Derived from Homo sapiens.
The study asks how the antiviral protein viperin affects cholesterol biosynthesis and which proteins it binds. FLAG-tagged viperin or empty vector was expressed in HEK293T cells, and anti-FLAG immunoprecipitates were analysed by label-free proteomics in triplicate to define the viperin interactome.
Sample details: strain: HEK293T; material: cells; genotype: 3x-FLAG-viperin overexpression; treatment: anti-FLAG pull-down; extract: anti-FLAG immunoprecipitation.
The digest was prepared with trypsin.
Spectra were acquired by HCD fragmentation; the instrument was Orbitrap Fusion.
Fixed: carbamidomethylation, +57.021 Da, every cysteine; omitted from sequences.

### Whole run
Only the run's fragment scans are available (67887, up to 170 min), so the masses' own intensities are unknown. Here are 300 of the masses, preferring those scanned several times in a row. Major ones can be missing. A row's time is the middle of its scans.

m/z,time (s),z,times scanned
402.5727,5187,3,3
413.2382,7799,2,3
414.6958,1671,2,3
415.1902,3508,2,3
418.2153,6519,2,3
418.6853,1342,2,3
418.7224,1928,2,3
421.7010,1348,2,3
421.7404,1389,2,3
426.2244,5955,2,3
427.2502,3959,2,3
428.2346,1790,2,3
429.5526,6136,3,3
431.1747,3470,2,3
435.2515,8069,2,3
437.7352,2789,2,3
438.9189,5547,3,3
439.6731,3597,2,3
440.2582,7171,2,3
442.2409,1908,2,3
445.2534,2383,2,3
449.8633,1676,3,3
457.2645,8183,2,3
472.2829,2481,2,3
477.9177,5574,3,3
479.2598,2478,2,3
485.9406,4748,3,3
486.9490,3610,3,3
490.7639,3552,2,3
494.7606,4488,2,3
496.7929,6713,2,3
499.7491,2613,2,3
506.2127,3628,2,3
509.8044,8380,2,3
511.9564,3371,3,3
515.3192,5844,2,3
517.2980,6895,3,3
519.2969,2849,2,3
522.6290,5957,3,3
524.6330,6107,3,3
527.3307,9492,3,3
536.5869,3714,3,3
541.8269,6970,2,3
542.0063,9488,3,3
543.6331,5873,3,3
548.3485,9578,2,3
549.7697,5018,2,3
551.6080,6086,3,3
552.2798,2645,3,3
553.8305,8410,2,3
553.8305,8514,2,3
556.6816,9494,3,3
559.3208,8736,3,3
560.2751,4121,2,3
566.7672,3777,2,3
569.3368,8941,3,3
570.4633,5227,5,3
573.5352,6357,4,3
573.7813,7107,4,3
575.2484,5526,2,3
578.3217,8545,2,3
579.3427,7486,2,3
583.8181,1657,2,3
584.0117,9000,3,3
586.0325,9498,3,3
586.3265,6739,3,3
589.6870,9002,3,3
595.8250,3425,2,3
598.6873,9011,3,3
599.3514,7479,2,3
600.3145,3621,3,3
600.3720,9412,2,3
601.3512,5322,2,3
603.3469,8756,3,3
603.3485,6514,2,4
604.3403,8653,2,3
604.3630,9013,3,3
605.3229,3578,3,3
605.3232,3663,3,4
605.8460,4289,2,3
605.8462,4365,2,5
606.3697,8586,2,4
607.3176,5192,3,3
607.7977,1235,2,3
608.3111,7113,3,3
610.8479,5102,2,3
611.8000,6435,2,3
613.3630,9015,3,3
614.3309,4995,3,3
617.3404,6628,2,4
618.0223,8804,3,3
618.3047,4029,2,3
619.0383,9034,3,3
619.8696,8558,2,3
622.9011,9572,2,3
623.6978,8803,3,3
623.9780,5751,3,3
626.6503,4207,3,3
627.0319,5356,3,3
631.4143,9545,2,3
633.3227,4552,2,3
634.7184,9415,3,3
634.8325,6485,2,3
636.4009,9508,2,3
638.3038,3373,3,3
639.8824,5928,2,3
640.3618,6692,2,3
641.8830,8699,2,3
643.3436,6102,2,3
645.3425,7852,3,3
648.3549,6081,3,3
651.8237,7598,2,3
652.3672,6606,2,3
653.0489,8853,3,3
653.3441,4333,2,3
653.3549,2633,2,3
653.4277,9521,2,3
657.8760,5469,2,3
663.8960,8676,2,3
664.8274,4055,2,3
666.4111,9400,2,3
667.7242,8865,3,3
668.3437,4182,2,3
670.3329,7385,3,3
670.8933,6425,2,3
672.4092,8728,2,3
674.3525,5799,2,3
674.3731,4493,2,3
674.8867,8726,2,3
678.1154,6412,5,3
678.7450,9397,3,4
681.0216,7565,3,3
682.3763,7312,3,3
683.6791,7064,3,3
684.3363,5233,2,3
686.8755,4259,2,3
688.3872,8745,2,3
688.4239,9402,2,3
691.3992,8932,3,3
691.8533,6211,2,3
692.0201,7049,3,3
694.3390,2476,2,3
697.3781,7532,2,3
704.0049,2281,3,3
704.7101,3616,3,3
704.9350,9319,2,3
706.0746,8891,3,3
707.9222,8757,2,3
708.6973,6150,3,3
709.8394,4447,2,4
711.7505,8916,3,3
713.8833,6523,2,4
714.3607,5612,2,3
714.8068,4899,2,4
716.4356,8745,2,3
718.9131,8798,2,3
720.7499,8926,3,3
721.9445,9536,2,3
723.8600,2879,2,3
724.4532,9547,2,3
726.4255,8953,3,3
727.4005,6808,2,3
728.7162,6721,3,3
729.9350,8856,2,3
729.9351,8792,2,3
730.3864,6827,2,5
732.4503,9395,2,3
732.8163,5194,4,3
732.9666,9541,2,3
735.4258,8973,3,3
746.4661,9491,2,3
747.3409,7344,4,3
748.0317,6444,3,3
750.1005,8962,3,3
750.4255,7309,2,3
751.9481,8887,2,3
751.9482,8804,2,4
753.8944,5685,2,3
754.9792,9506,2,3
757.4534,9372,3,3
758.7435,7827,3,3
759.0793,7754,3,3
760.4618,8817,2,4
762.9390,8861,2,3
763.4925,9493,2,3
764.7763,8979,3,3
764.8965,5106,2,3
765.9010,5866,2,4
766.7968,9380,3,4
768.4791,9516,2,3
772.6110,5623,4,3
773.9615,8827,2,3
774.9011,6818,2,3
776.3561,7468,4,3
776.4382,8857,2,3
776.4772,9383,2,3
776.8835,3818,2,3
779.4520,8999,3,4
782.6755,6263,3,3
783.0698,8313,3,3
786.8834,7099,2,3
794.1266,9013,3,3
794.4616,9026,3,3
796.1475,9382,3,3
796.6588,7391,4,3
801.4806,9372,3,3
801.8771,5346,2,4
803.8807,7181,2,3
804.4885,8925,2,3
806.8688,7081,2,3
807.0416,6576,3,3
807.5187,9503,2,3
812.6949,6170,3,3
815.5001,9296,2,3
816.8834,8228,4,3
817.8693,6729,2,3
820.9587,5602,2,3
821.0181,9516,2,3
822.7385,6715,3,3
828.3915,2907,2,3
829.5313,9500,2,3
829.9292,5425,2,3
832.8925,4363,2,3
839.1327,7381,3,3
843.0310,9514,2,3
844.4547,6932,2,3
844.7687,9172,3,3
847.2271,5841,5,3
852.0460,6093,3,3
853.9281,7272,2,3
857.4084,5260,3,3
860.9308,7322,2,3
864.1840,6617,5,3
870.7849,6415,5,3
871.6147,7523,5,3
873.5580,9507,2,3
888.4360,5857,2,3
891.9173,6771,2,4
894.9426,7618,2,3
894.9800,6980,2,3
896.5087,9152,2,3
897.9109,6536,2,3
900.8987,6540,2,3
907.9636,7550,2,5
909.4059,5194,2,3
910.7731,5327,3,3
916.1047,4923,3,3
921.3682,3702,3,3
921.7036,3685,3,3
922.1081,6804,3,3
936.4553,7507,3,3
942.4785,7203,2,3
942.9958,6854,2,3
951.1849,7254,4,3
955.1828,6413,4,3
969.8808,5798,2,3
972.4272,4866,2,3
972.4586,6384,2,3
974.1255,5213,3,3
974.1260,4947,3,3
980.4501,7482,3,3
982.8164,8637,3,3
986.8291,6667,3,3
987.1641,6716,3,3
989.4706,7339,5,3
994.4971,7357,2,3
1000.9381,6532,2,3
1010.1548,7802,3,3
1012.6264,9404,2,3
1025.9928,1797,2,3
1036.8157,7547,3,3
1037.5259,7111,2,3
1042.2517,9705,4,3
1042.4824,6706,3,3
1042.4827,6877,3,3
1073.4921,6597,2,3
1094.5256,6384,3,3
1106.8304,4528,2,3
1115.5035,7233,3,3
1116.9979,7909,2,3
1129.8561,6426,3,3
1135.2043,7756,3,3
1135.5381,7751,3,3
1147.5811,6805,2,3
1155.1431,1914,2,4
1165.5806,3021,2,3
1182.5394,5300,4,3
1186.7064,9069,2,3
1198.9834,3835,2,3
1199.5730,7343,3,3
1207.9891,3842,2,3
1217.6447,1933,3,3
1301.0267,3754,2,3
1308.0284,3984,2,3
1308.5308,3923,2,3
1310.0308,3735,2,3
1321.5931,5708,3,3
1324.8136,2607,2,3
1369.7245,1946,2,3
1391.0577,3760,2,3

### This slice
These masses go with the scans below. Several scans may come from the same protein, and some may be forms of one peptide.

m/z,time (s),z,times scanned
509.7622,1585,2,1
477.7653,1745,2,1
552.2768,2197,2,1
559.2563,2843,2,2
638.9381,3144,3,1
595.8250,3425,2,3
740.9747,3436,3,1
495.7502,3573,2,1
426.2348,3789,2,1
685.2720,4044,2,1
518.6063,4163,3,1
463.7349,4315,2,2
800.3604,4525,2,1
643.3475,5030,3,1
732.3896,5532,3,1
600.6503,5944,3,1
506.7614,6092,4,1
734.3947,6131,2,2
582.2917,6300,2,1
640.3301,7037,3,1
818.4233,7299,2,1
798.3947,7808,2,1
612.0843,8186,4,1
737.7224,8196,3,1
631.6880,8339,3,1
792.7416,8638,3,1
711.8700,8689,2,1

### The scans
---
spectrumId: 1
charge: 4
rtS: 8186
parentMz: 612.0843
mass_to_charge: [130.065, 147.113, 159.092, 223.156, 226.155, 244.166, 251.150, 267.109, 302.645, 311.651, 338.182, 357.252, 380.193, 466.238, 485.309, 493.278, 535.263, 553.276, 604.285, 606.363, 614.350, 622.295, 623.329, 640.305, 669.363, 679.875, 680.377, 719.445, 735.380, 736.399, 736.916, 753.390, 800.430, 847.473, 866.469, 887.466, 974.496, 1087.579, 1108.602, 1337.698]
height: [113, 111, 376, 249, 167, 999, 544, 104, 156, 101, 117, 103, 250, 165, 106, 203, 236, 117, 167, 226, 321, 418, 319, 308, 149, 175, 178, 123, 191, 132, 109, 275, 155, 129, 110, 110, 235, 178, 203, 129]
Interpretation: HLSQSSLLLEHLLSSWEQIPK [99%]
Peak labels: 147.113: y1 | 244.166: y2 | 357.252: y3 | 485.309: y4 | 614.350: y5 | 800.430: y6 | 887.466: y7 | 974.496: y8 | 1087.579: y9 | 669.363: y11^2 | 251.150: b2 | 338.182: b3 | 466.238: b4 | 553.276: b5 | 640.305: b6 | 753.390: b7 | 866.469: b8 | 1108.602: b10 | 623.329: b11^2 | 679.875: b12^2 | 226.155: y2-18 | 535.263: b5-18 | 622.295: b6-18 | 311.651: b6-18^2 | 735.380: b7-18 | 223.156: a2 | 267.109: int EH | 380.193: int LEH | 493.278: int LLEH | 159.092: immonium W | 680.377: b12^2+i

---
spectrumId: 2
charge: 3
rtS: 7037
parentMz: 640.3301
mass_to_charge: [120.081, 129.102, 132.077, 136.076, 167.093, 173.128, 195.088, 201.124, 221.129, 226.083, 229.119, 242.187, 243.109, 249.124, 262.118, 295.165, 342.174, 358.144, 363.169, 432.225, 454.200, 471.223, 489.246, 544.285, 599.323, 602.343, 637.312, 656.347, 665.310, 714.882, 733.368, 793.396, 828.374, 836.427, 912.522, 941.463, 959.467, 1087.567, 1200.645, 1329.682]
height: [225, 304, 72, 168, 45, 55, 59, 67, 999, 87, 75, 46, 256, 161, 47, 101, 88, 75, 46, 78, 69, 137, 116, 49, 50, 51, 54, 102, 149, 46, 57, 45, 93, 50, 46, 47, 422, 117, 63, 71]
Interpretation: TFNQVEIKPEMIGHYL [99%]
Peak labels: 295.165: y2 | 432.225: y3 | 489.246: y4 | 733.368: y6 | 959.467: y8 | 1087.567: y9 | 544.285: y9^2 | 1200.645: y10 | 1329.682: y11 | 714.882: y12^2 | 249.124: b2 | 363.169: b3 | 941.463: y8-18 | 656.347: y11-18^2 | 221.129: a2 | 167.093: int GH-28 | 195.088: int GH | 201.124: int VE-28 | 229.119: int VE | 242.187: int IK | 243.109: int NQ | 262.118: int FN | 358.144: int PEM | 471.223: int NQVE | 665.310: int PEMIGH | 120.081: immonium F | 136.076: immonium Y

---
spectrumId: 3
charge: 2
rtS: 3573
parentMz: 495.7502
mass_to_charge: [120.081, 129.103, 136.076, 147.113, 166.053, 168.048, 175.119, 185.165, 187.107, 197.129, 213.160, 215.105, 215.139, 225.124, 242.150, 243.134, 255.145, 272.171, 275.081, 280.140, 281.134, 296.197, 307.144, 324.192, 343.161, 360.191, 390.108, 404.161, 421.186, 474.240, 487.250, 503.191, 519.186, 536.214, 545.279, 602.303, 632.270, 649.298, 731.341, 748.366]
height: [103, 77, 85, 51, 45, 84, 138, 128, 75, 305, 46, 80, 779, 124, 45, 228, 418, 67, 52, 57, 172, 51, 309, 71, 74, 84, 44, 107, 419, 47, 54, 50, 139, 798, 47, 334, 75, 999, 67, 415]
Interpretation: ELVLDNCK [99%]
Peak labels: 147.113: y1 | 307.144: y2 | 421.186: y3 | 536.214: y4 | 649.298: y5 | 748.366: y6 | 243.134: b2 | 129.103: y1-18 | 404.161: y3-17 | 519.186: y4-17 | 632.270: y5-17 | 731.341: y6-17 | 225.124: b2-18 | 324.192: b3-18 | 215.139: a2 | 185.165: int LV-28 | 213.160: int LV | 275.081: int NC | 343.161: int LDN | 390.108: int DNC | 503.191: int LDNC
Likely also present: GALFGANANR/2 at m/z 495.76, with 175.119: y1 | 242.150: b3 | 474.240: y4 | 545.279: y5 | 602.303: y6

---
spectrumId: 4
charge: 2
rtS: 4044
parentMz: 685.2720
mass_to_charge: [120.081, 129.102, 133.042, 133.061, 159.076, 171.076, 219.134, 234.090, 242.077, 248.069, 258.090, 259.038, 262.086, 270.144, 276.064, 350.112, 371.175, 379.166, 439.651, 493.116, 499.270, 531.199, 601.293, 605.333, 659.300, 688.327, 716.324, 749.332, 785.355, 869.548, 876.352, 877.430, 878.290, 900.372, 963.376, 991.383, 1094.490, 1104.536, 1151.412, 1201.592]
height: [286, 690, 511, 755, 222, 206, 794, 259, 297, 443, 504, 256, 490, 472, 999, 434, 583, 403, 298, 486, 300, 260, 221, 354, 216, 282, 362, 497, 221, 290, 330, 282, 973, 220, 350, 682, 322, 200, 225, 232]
Interpretation: DCGCKPCICTV [99%]
Peak labels: 219.134: y2 | 379.166: y3 | 749.332: y6 | 877.430: y7 | 1094.490: y9 | 276.064: b2 | 493.116: b4 | 878.290: b7 | 439.651: b7^2 | 991.383: b8 | 1151.412: b9 | 248.069: a2 | 371.175: int PCI | 499.270: int KPCI | 133.042: immonium C(cam)

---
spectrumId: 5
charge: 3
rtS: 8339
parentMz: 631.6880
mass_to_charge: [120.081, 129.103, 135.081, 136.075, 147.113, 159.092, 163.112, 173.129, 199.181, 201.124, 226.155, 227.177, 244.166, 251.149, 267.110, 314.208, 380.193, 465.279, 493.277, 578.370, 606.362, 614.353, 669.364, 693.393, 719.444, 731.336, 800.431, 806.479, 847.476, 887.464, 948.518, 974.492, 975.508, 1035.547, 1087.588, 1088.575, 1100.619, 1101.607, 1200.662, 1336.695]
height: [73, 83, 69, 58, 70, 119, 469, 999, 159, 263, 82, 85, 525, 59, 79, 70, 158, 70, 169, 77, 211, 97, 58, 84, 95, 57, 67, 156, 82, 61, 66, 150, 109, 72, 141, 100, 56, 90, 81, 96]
Against scan 1, the neutral mass is about 552.27 Da lighter. Recurring here: that scan's y1, y2, y5, y6, y7, y8, y9 and y11^2. Shifted by that mass: scan 1's b7 to 201.124 (b2 here), b8 to 314.208 (b3 here).
Interpretation: SLLLEHLLSSWEQIPK [99%]
Peak labels: 147.113: y1 | 244.166: y2 | 614.353: y5 | 800.431: y6 | 887.464: y7 | 974.492: y8 | 1087.588: y9 | 1200.662: y10 | 669.364: y11^2 | 201.124: b2 | 314.208: b3 | 693.393: b6 | 806.479: b7 | 129.103: y1-18 | 226.155: y2-18 | 173.129: a2 | 199.181: int LL-28 | 227.177: int LL | 251.149: int HL | 267.110: int EH | 380.193: int LEH | 493.277: int LLEH | 159.092: immonium W

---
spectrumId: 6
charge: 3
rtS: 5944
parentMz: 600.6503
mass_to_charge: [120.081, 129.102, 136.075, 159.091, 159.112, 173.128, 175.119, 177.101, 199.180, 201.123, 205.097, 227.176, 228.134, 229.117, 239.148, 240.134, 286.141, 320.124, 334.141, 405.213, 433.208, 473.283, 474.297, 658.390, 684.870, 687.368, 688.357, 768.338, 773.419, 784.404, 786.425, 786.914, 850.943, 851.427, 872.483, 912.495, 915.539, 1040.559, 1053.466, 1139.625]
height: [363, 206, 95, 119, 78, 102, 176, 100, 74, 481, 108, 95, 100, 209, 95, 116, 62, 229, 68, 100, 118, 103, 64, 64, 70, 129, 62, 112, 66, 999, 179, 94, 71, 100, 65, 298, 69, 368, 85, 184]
Interpretation: VEGFDLVQKPSYYVR [99%]
Peak labels: 175.119: y1 | 784.404: y6 | 912.495: y7 | 1040.559: y8 | 1139.625: y9 | 786.425: y13^2 | 850.943: y14^2 | 229.117: b2 | 286.141: b3 | 433.208: b4 | 201.123: a2 | 405.213: a4 | 177.101: int GF-28 | 205.097: int GF | 228.134: int VQ | 320.124: int GFD | 334.141: int EGF | 120.081: immonium F | 136.075: immonium Y

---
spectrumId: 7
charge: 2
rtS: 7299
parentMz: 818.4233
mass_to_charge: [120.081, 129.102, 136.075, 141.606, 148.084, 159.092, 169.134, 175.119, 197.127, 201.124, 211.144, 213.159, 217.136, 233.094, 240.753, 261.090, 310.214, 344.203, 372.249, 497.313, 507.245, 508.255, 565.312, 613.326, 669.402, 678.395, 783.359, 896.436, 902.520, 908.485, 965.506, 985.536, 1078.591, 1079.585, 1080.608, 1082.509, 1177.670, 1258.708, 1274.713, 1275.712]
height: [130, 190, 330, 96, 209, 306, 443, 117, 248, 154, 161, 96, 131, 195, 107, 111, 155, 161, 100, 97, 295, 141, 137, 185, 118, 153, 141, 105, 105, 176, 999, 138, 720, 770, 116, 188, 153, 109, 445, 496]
Interpretation: EMTPVLGTEIINYR [99%]
Peak labels: 175.119: y1 | 565.312: y4 | 678.395: y5 | 908.485: y7 | 965.506: y8 | 1078.591: y9 | 1177.670: y10 | 1274.713: y11 | 261.090: b2 | 233.094: a2 | 310.214: int PVL | 136.075: immonium Y | 1079.585: y9+i | 1275.712: y11+i

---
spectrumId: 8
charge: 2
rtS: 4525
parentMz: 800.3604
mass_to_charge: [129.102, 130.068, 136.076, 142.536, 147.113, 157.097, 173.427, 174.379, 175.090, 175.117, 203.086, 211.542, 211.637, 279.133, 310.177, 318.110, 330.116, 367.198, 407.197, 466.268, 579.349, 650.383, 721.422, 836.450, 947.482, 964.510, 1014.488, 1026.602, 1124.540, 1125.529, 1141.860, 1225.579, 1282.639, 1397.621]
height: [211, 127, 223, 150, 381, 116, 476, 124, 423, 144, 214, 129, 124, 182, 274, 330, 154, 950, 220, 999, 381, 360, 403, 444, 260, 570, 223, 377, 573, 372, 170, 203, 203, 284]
Interpretation: MADGTCQDAAIVGYK [99%]
Peak labels: 147.113: y1 | 310.177: y2 | 367.198: y3 | 466.268: y4 | 579.349: y5 | 650.383: y6 | 721.422: y7 | 836.450: y8 | 964.510: y9 | 1124.540: y10 | 1225.579: y11 | 1397.621: y13 | 203.086: b2 | 318.110: b3 | 129.102: y1-18 | 947.482: y9-17 | 175.090: a2 | 157.097: int VG | 136.076: immonium Y

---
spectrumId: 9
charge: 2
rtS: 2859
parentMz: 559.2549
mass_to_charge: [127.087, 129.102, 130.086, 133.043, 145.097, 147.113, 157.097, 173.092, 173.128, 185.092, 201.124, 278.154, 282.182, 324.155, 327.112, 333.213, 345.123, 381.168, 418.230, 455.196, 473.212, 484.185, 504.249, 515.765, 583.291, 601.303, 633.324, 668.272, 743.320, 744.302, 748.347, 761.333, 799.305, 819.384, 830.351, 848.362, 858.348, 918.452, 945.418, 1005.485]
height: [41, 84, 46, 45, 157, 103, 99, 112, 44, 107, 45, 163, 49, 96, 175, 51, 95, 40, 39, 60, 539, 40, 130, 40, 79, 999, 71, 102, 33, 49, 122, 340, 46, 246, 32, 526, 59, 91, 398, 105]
Interpretation: ATPSCPPEMK [99%]
Peak labels: 147.113: y1 | 278.154: y2 | 504.249: y4 | 601.303: y5 | 761.333: y6 | 381.168: y6^2 | 848.362: y7 | 945.418: y8 | 473.212: y8^2 | 173.092: b2 | 129.102: y1-18 | 130.086: y1-17 | 583.291: y5-18 | 743.320: y6-18 | 744.302: y6-17 | 830.351: y7-18 | 145.097: a2 | 157.097: int PS-28 | 185.092: int PS | 324.155: int PPE | 327.112: int PSC-18 | 345.123: int PSC | 455.196: int PPEM | 484.185: int CPPE | 668.272: int PSCPPE | 133.043: immonium C(cam)

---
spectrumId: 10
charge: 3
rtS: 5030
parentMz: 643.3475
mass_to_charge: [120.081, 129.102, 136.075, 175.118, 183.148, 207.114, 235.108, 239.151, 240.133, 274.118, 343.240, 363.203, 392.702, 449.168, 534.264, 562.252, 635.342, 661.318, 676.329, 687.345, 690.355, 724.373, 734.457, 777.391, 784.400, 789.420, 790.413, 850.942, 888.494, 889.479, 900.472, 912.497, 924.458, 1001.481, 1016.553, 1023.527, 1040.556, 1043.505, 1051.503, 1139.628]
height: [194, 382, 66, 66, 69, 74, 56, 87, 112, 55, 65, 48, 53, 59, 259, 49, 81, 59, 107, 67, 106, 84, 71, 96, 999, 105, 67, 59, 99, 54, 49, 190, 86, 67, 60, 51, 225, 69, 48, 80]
Against scan 6, the neutral mass is about 128.09 Da heavier. Shared peaks include scan 6's y1, y6, y7, y8, y9 and y14^2.
Interpretation: KVEGFDLVQKPSYYVR [99%]
Peak labels: 175.118: y1 | 687.345: y5 | 784.400: y6 | 392.702: y6^2 | 912.497: y7 | 1040.556: y8 | 1139.628: y9 | 850.942: y14^2 | 900.472: y15^2 | 676.329: b6 | 789.420: b7 | 888.494: b8 | 1016.553: b9 | 1023.527: y8-17 | 449.168: int EGFD | 120.081: immonium F | 136.075: immonium Y

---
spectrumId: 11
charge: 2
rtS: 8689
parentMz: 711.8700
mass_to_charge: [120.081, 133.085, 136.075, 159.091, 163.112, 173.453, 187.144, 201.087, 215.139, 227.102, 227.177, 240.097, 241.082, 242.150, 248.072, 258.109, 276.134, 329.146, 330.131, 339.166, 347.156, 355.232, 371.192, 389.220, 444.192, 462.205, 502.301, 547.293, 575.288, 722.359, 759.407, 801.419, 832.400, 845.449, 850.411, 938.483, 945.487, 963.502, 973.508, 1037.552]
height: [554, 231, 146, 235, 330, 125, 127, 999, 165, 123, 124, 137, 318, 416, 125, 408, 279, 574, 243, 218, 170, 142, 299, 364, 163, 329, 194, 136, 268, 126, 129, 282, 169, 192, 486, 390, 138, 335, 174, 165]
Interpretation: ITSCIFQLLQEA [99%]
Peak labels: 347.156: y3 | 215.139: b2 | 462.205: b4 | 575.288: b5 | 722.359: b6 | 850.411: b7 | 963.502: b8 | 201.087: y2-18 | 329.146: y3-18 | 330.131: y3-17 | 444.192: b4-18 | 832.400: b7-18 | 945.487: b8-18 | 187.144: a2 | 547.293: a5 | 227.177: int LL | 240.097: int QE-18 | 242.150: int QL | 248.072: int SC | 258.109: int QE | 276.134: int FQ | 355.232: int QLL | 371.192: int LQE | 389.220: int IFQ | 502.301: int IFQL | 120.081: immonium F

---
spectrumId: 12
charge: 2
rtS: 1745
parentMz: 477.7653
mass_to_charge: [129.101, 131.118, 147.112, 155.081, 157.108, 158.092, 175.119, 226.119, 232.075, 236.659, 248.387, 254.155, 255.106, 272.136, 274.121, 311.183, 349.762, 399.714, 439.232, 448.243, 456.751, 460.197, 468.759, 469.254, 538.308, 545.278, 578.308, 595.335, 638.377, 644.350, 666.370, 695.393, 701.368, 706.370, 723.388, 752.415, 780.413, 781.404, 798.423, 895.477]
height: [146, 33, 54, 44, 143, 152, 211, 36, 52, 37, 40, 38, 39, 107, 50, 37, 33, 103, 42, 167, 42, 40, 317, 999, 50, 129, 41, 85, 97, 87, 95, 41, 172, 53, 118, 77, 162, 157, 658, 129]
Interpretation: RPGVGAGAGGR [99%]
Peak labels: 175.119: y1 | 545.278: y7 | 644.350: y8 | 701.368: y9 | 798.423: y10 | 399.714: y10^2 | 311.183: b3 | 538.308: b6 | 595.335: b7 | 666.370: b8 | 723.388: b9 | 780.413: b10 | 157.108: y1-18 | 158.092: y1-17 | 272.136: y3-17 | 781.404: y10-17 | 578.308: b7-17 | 706.370: b9-17 | 638.377: a8 | 695.393: a9 | 752.415: a10 | 468.759: p-18^2 | 469.254: p-17^2 | 155.081: int PG | 439.232: int PGVGAG

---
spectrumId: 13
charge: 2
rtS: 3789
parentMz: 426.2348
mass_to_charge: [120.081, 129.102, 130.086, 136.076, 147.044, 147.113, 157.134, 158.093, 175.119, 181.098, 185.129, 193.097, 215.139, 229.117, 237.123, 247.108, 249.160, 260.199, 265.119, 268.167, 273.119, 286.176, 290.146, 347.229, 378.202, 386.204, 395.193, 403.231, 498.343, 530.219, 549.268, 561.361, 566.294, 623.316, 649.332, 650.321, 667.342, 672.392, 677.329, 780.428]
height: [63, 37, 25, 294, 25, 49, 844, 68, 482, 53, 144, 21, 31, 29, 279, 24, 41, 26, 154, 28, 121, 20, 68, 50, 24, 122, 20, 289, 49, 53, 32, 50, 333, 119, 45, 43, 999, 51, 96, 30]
Interpretation: AITYLDR [99%]
Peak labels: 175.119: y1 | 290.146: y2 | 403.231: y3 | 566.294: y4 | 667.342: y5 | 780.428: y6 | 185.129: b2 | 286.176: b3 | 158.093: y1-17 | 273.119: y2-17 | 386.204: y3-17 | 549.268: y4-17 | 649.332: y5-18 | 650.321: y5-17 | 268.167: b3-18 | 157.134: a2 | 215.139: int IT | 229.117: int LD | 237.123: int TY-28 | 247.108: int TY-18 | 265.119: int TY | 378.202: int ITY | 136.076: immonium Y

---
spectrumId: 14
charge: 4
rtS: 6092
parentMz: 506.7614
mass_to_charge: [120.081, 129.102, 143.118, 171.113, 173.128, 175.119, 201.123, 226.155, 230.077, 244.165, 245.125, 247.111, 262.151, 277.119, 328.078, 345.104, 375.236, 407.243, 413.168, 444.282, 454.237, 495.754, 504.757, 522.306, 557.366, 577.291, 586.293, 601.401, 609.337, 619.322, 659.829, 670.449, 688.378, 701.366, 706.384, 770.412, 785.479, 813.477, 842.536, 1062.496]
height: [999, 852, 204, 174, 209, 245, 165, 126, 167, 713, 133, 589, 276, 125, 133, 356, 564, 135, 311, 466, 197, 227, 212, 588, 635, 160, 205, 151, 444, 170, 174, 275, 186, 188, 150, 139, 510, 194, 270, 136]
Interpretation: GAKPDSTLHTYFPSFLSR [99%]
Peak labels: 175.119: y1 | 262.151: y2 | 375.236: y3 | 522.306: y4 | 609.337: y5 | 706.384: y6 | 770.412: b8 | 454.237: b9^2 | 504.757: b10^2 | 586.293: b11^2 | 659.829: b12^2 | 245.125: y2-17 | 688.378: y6-18 | 120.081: b3-18^2 | 495.754: b10-18^2 | 577.291: b11-18^2 | 173.128: int LS-28 | 201.123: int LS | 226.155: int KP

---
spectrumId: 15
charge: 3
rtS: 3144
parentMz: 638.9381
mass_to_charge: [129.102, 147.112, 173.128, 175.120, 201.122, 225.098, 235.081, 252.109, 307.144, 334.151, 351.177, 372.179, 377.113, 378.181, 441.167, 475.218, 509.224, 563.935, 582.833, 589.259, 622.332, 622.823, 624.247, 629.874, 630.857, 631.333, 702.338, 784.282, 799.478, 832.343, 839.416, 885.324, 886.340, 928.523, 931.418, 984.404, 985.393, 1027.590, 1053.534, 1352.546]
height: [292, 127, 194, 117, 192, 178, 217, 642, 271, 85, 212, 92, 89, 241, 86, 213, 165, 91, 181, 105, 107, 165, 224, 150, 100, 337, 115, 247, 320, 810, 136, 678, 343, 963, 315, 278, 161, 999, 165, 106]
Interpretation: KGSSN[+0.9840]NQDVVTCDMACK [80%]; or KGSSNN[+0.9840]QDVVTCDMACK [10%]
Same sequence; the site is what is uncertain.
Peak labels, assuming the first: 147.112: y1 | 307.144: y2 | 378.181: y3 | 509.224: y4 | 624.247: y5 | 784.282: y6 | 885.324: y7 | 984.404: y8 | 475.218: b5 | 589.259: b6 | 832.343: b8 | 931.418: b9 | 129.102: y1-18 | 377.113: int TCD

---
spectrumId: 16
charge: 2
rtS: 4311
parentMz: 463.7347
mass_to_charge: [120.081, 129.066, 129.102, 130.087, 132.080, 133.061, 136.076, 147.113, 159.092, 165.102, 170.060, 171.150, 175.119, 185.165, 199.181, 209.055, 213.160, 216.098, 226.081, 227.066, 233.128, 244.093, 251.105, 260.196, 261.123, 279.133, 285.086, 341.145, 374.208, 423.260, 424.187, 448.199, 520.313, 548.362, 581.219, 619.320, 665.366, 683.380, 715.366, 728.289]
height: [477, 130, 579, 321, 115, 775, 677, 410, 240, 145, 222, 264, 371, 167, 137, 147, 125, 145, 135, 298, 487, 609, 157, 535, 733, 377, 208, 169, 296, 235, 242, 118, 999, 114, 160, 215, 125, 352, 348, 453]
Interpretation: DQYPYLK [99%]
Peak labels: 147.113: y1 | 260.196: y2 | 423.260: y3 | 520.313: y4 | 683.380: y5 | 244.093: b2 | 129.102: y1-18 | 130.087: y1-17 | 226.081: b2-18 | 227.066: b2-17 | 216.098: a2 | 374.208: int PYL | 424.187: int YPY | 136.076: immonium Y

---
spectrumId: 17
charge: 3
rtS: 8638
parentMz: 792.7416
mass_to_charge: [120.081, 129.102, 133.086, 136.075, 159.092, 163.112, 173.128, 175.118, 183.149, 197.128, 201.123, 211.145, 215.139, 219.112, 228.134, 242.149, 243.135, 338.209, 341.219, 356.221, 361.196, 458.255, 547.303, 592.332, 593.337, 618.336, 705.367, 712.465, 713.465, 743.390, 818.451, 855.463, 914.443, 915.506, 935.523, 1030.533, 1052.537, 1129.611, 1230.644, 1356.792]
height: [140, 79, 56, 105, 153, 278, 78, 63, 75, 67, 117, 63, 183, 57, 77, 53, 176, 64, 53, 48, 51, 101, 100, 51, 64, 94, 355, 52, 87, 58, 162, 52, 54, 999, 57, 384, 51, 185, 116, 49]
Interpretation: ELLSSLTECLTVDPLSASVWR [99%]
Peak labels: 175.118: y1 | 361.196: y2 | 547.303: y4 | 618.336: y5 | 705.367: y6 | 818.451: y7 | 915.506: y8 | 458.255: y8^2 | 1030.533: y9 | 1129.611: y10 | 1230.644: y11 | 243.135: b2 | 356.221: b3 | 743.390: y13-18^2 | 338.209: b3-18 | 215.139: a2 | 173.128: int LS-28 | 183.149: int PL-28 | 201.123: int LS | 211.145: int PL | 159.092: immonium W

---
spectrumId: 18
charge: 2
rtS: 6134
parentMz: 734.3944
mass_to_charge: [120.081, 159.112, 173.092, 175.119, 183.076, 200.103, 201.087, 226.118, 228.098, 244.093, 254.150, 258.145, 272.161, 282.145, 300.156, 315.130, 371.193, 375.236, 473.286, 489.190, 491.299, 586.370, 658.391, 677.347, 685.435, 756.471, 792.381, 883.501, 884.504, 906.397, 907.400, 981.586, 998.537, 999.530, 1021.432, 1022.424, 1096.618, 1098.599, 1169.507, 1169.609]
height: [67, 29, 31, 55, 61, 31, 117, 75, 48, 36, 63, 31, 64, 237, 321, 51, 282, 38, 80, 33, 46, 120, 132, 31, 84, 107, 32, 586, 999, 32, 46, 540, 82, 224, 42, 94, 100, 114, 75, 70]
Interpretation: [+42.0106]-ASVAVDPQPSVVTR [99%]
Peak labels: 175.119: y1 | 375.236: y3 | 658.391: y6 | 883.501: y8 | 998.537: y9 | 201.087: b2 | 300.156: b3 | 371.193: b4 | 183.076: b2-18 | 282.145: b3-18 | 173.092: a2 | 272.161: a3 | 258.145: int SVA
Likely also present: SSAQDPQAVLGALGR/2 at m/z 735.39, with 473.286: y5 | 586.370: y6 | 685.435: y7 | 756.471: y8 | 981.586: y10 | 1096.618: y11

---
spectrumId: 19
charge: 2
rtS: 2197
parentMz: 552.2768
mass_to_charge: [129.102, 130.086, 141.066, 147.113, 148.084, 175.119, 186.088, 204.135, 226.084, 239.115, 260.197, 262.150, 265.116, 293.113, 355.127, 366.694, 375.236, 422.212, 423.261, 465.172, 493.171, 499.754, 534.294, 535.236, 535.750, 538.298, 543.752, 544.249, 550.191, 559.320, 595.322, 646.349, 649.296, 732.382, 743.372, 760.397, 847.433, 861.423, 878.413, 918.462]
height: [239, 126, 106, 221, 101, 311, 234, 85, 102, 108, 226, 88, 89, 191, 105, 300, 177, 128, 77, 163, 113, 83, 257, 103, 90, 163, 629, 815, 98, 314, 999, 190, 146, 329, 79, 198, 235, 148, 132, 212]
Interpretation: ANASNSPSSLR [99%]
Peak labels: 175.119: y1 | 375.236: y3 | 559.320: y5 | 646.349: y6 | 760.397: y7 | 847.433: y8 | 918.462: y9 | 186.088: b2 | 743.372: y7-17 | 239.115: b3-18

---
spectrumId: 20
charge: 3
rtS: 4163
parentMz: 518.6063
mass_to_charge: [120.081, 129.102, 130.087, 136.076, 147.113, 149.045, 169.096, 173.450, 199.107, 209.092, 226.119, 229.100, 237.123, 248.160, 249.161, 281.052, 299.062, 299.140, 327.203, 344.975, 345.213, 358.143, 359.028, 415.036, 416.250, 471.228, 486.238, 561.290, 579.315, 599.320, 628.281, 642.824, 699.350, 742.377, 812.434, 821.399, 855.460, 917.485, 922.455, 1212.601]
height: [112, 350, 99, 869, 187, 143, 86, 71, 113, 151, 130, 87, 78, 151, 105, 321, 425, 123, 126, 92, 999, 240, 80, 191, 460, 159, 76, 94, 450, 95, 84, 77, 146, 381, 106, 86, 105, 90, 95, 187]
Interpretation: VNKPMELYYAPTK [99%]
Peak labels: 147.113: y1 | 248.160: y2 | 345.213: y3 | 416.250: y4 | 579.315: y5 | 742.377: y6 | 855.460: y7 | 1212.601: y10 | 699.350: b6 | 812.434: b7 | 129.102: y1-18 | 130.087: y1-17 | 327.203: y3-18 | 169.096: int AP | 199.107: int PT | 229.100: int PM | 358.143: int PME | 471.228: int PMEL | 486.238: int KPME | 136.076: immonium Y

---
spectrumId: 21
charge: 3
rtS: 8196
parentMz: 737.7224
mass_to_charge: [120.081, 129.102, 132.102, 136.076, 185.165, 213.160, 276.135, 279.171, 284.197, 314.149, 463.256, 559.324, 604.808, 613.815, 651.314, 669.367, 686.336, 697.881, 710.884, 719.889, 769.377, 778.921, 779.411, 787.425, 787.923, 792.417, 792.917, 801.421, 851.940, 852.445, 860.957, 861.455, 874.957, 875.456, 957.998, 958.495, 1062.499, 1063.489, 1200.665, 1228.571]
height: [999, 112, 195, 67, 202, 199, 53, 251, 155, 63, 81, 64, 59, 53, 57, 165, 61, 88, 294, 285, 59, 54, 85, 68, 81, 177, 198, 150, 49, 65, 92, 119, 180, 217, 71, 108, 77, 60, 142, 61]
Interpretation: VLAFGAKPDSTLHTYFPSFL [99%]
Peak labels: 132.102: y1 | 279.171: y2 | 463.256: y4 | 213.160: b2 | 284.197: b3 | 559.324: b6 | 1200.665: b12 | 669.367: b13^2 | 719.889: b14^2 | 801.421: b15^2 | 874.957: b16^2 | 710.884: b14-18^2 | 792.417: b15-18^2 | 957.998: b18-18^2 | 185.165: a2 | 276.135: int AFG | 651.314: int PDSTLH | 120.081: immonium F | 136.076: immonium Y | 792.917: b15-18^2+i | 875.456: b16^2+i | 958.495: b18-18^2+i

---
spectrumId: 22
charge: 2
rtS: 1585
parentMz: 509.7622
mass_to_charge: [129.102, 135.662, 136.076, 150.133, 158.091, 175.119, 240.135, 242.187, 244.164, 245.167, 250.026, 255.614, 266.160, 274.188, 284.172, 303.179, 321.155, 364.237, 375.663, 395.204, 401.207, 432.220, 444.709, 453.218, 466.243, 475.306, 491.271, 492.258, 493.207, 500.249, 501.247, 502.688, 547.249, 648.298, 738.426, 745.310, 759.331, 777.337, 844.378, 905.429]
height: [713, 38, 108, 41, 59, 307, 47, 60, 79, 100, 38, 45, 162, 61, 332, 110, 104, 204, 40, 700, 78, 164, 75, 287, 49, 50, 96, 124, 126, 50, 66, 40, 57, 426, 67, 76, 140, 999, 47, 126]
Interpretation: IKETDEQR [99%]
Peak labels: 175.119: y1 | 303.179: y2 | 432.220: y3 | 547.249: y4 | 648.298: y5 | 777.337: y6 | 905.429: y7 | 453.218: y7^2 | 242.187: b2 | 158.091: y1-17 | 759.331: y6-18 | 444.709: y7-17^2 | 501.247: p-17^2

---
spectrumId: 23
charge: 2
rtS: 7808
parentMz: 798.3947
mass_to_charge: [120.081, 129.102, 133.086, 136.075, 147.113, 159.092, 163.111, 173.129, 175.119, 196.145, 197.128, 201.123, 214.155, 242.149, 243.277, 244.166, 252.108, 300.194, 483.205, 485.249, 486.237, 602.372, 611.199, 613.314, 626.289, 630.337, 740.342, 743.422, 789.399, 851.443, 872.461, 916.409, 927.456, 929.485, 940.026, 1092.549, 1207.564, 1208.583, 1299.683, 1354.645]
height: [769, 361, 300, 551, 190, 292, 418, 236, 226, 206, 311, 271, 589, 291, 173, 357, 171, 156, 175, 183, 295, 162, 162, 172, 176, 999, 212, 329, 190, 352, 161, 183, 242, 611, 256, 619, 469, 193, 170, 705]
Interpretation: QIFDYGEIPNFPR [99%]
Peak labels: 175.119: y1 | 630.337: y5 | 743.422: y6 | 872.461: y7 | 929.485: y8 | 1092.549: y9 | 1207.564: y10 | 1354.645: y11 | 242.149: b2 | 613.314: y5-17 | 486.237: b4-18 | 214.155: a2 | 789.399: p-18^2 | 120.081: immonium F | 136.075: immonium Y

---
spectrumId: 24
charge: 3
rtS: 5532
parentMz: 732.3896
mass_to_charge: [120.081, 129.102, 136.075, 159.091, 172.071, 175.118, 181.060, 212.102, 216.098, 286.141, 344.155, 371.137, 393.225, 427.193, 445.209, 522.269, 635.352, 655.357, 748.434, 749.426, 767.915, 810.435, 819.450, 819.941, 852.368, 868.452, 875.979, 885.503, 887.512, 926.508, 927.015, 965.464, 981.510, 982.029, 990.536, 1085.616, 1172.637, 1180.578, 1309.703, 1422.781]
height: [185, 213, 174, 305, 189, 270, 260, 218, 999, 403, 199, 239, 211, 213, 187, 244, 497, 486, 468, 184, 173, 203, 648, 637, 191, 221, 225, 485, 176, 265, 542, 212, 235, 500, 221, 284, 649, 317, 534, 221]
Interpretation: SQQTISQLHSTVHLIEFAR [99%]
Peak labels: 175.118: y1 | 393.225: y3 | 522.269: y4 | 635.352: y5 | 748.434: y6 | 885.503: y7 | 1085.616: y9 | 1172.637: y10 | 1309.703: y11 | 655.357: y11^2 | 1422.781: y12 | 819.450: y14^2 | 875.979: y15^2 | 926.508: y16^2 | 990.536: y17^2 | 216.098: b2 | 344.155: b3 | 445.209: b4 | 810.435: y14-18^2 | 982.029: y17-17^2 | 427.193: b4-18 | 868.452: b8-18 | 120.081: immonium F | 927.015: y16^2+i

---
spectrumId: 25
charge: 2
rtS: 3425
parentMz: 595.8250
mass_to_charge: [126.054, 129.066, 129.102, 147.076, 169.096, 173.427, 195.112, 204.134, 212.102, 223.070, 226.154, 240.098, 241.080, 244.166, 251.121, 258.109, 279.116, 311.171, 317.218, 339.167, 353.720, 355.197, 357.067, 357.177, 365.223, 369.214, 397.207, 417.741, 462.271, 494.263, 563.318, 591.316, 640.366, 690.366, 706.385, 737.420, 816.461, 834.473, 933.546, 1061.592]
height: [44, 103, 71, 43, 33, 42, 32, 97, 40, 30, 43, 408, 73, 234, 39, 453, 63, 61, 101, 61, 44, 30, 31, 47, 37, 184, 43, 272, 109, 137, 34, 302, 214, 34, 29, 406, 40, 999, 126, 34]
Interpretation: EQVPPPAVEPK [99%]
Peak labels: 244.166: y2 | 640.366: y6 | 737.420: y7 | 369.214: y7^2 | 834.473: y8 | 417.741: y8^2 | 933.546: y9 | 1061.592: y10 | 258.109: b2 | 357.177: b3 | 129.102: y1-18 | 226.154: y2-18 | 355.197: y3-18 | 816.461: y8-18 | 240.098: b2-18 | 241.080: b2-17 | 339.167: b3-18 | 169.096: int PA | 195.112: int PP | 397.207: int PAVE | 462.271: int PPPAV | 494.263: int PPAVE | 591.316: int PPPAVE

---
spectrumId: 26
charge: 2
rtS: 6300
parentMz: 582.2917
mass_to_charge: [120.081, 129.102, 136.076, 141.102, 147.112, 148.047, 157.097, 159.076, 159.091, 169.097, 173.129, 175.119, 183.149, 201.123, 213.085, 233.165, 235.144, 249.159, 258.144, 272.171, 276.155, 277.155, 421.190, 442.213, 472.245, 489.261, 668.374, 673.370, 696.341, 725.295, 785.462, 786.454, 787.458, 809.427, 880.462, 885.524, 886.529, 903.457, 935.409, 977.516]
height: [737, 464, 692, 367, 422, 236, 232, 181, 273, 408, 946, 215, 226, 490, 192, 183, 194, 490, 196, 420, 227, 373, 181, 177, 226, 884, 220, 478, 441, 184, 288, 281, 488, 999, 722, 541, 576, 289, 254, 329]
Interpretation: ADPALCFLEK [99%]
Peak labels: 147.112: y1 | 276.155: y2 | 696.341: y5 | 809.427: y6 | 880.462: y7 | 977.516: y8 | 489.261: y8^2 | 129.102: y1-18 | 258.144: y2-18 | 159.076: a2 | 421.190: int LCF | 442.213: int PALC | 120.081: immonium F

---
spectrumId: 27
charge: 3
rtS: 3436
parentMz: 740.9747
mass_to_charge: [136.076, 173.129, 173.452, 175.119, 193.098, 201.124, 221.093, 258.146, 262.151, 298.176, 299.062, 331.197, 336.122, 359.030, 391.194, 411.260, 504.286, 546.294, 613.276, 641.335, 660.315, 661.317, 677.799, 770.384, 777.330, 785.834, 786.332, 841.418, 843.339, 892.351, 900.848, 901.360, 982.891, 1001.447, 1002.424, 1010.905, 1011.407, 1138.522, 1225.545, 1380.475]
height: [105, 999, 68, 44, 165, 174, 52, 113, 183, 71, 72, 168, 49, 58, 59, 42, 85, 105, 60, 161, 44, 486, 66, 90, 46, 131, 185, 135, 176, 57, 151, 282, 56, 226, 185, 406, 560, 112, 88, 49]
Interpretation: SIGYDDTDESHCAEHIESR [99%]
Peak labels: 175.119: y1 | 262.151: y2 | 391.194: y3 | 504.286: y4 | 641.335: y5 | 770.384: y6 | 841.418: y7 | 1001.447: y8 | 1138.522: y9 | 1225.545: y10 | 613.276: y10^2 | 677.799: y11^2 | 785.834: y13^2 | 843.339: y14^2 | 900.848: y15^2 | 1010.905: y17^2 | 201.124: b2 | 258.146: b3 | 1380.475: b12 | 777.330: y13-17^2 | 892.351: y15-17^2 | 173.129: a2 | 193.098: int GY-28 | 221.093: int GY | 336.122: int GYD | 136.076: immonium Y | 786.332: y13^2+i | 1011.407: y17^2+i

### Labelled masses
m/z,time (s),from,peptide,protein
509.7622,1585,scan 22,IKETDEQR,ERCC2
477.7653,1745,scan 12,RPGVGAGAGGR,TMEM214
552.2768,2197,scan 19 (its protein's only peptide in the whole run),ANASNSPSSLR,BEND3 (rests on one peptide)
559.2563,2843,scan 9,ATPSCPPEMK,TMEM214
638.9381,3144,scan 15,KGSSN[+0.9840]NQDVVTCDMACK (site uncertain),TMEM214
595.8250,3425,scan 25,EQVPPPAVEPK,TMEM214
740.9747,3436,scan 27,SIGYDDTDESHCAEHIESR,PLIN2
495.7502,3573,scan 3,ELVLDNCK,ANP32B
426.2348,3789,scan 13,AITYLDR,TMEM214
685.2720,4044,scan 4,DCGCKPCICTV,-
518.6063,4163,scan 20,VNKPMELYYAPTK,RNF2
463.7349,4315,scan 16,DQYPYLK,PLIN2
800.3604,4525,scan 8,MADGTCQDAAIVGYK,PFN1
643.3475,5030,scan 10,KVEGFDLVQKPSYYVR,PLIN2
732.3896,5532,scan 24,SQQTISQLHSTVHLIEFAR,PLIN2
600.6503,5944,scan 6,VEGFDLVQKPSYYVR,PLIN2
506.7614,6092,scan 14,GAKPDSTLHTYFPSFLSR,TMEM214
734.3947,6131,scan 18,[+42.0106]-ASVAVDPQPSVVTR,PLIN2
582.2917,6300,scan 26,ADPALCFLEK,CHD8 (or a close relative)
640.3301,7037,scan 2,TFNQVEIKPEMIGHYL,RPS15
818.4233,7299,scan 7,EMTPVLGTEIINYR,GPHN
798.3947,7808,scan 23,QIFDYGEIPNFPR,PNP
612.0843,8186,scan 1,HLSQSSLLLEHLLSSWEQIPK,TMEM214
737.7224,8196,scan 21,VLAFGAKPDSTLHTYFPSFL,TMEM214
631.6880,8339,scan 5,SLLLEHLLSSWEQIPK,TMEM214
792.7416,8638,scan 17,ELLSSLTECLTVDPLSASVWR,TMEM214
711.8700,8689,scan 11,ITSCIFQLLQEA,PAICS

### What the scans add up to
- Scans 1, 5, 9, 12, 13, 14, 15, 17, 21 and 25: 10 peptides of Transmembrane protein 214 (TMEM214, Q6NUQ4). These scans cover residues 19-29, 74-84, 294-300, 351-382, 384-404, 410-430 and 453-469 of its 689 residues.
- Scans 6, 10, 16, 18, 24 and 27: 6 peptides of Perilipin-2 (PLIN2, Q99541). These scans cover residues 2-15, 38-44, 204-219, 246-264 and 291-309 of its 437 residues.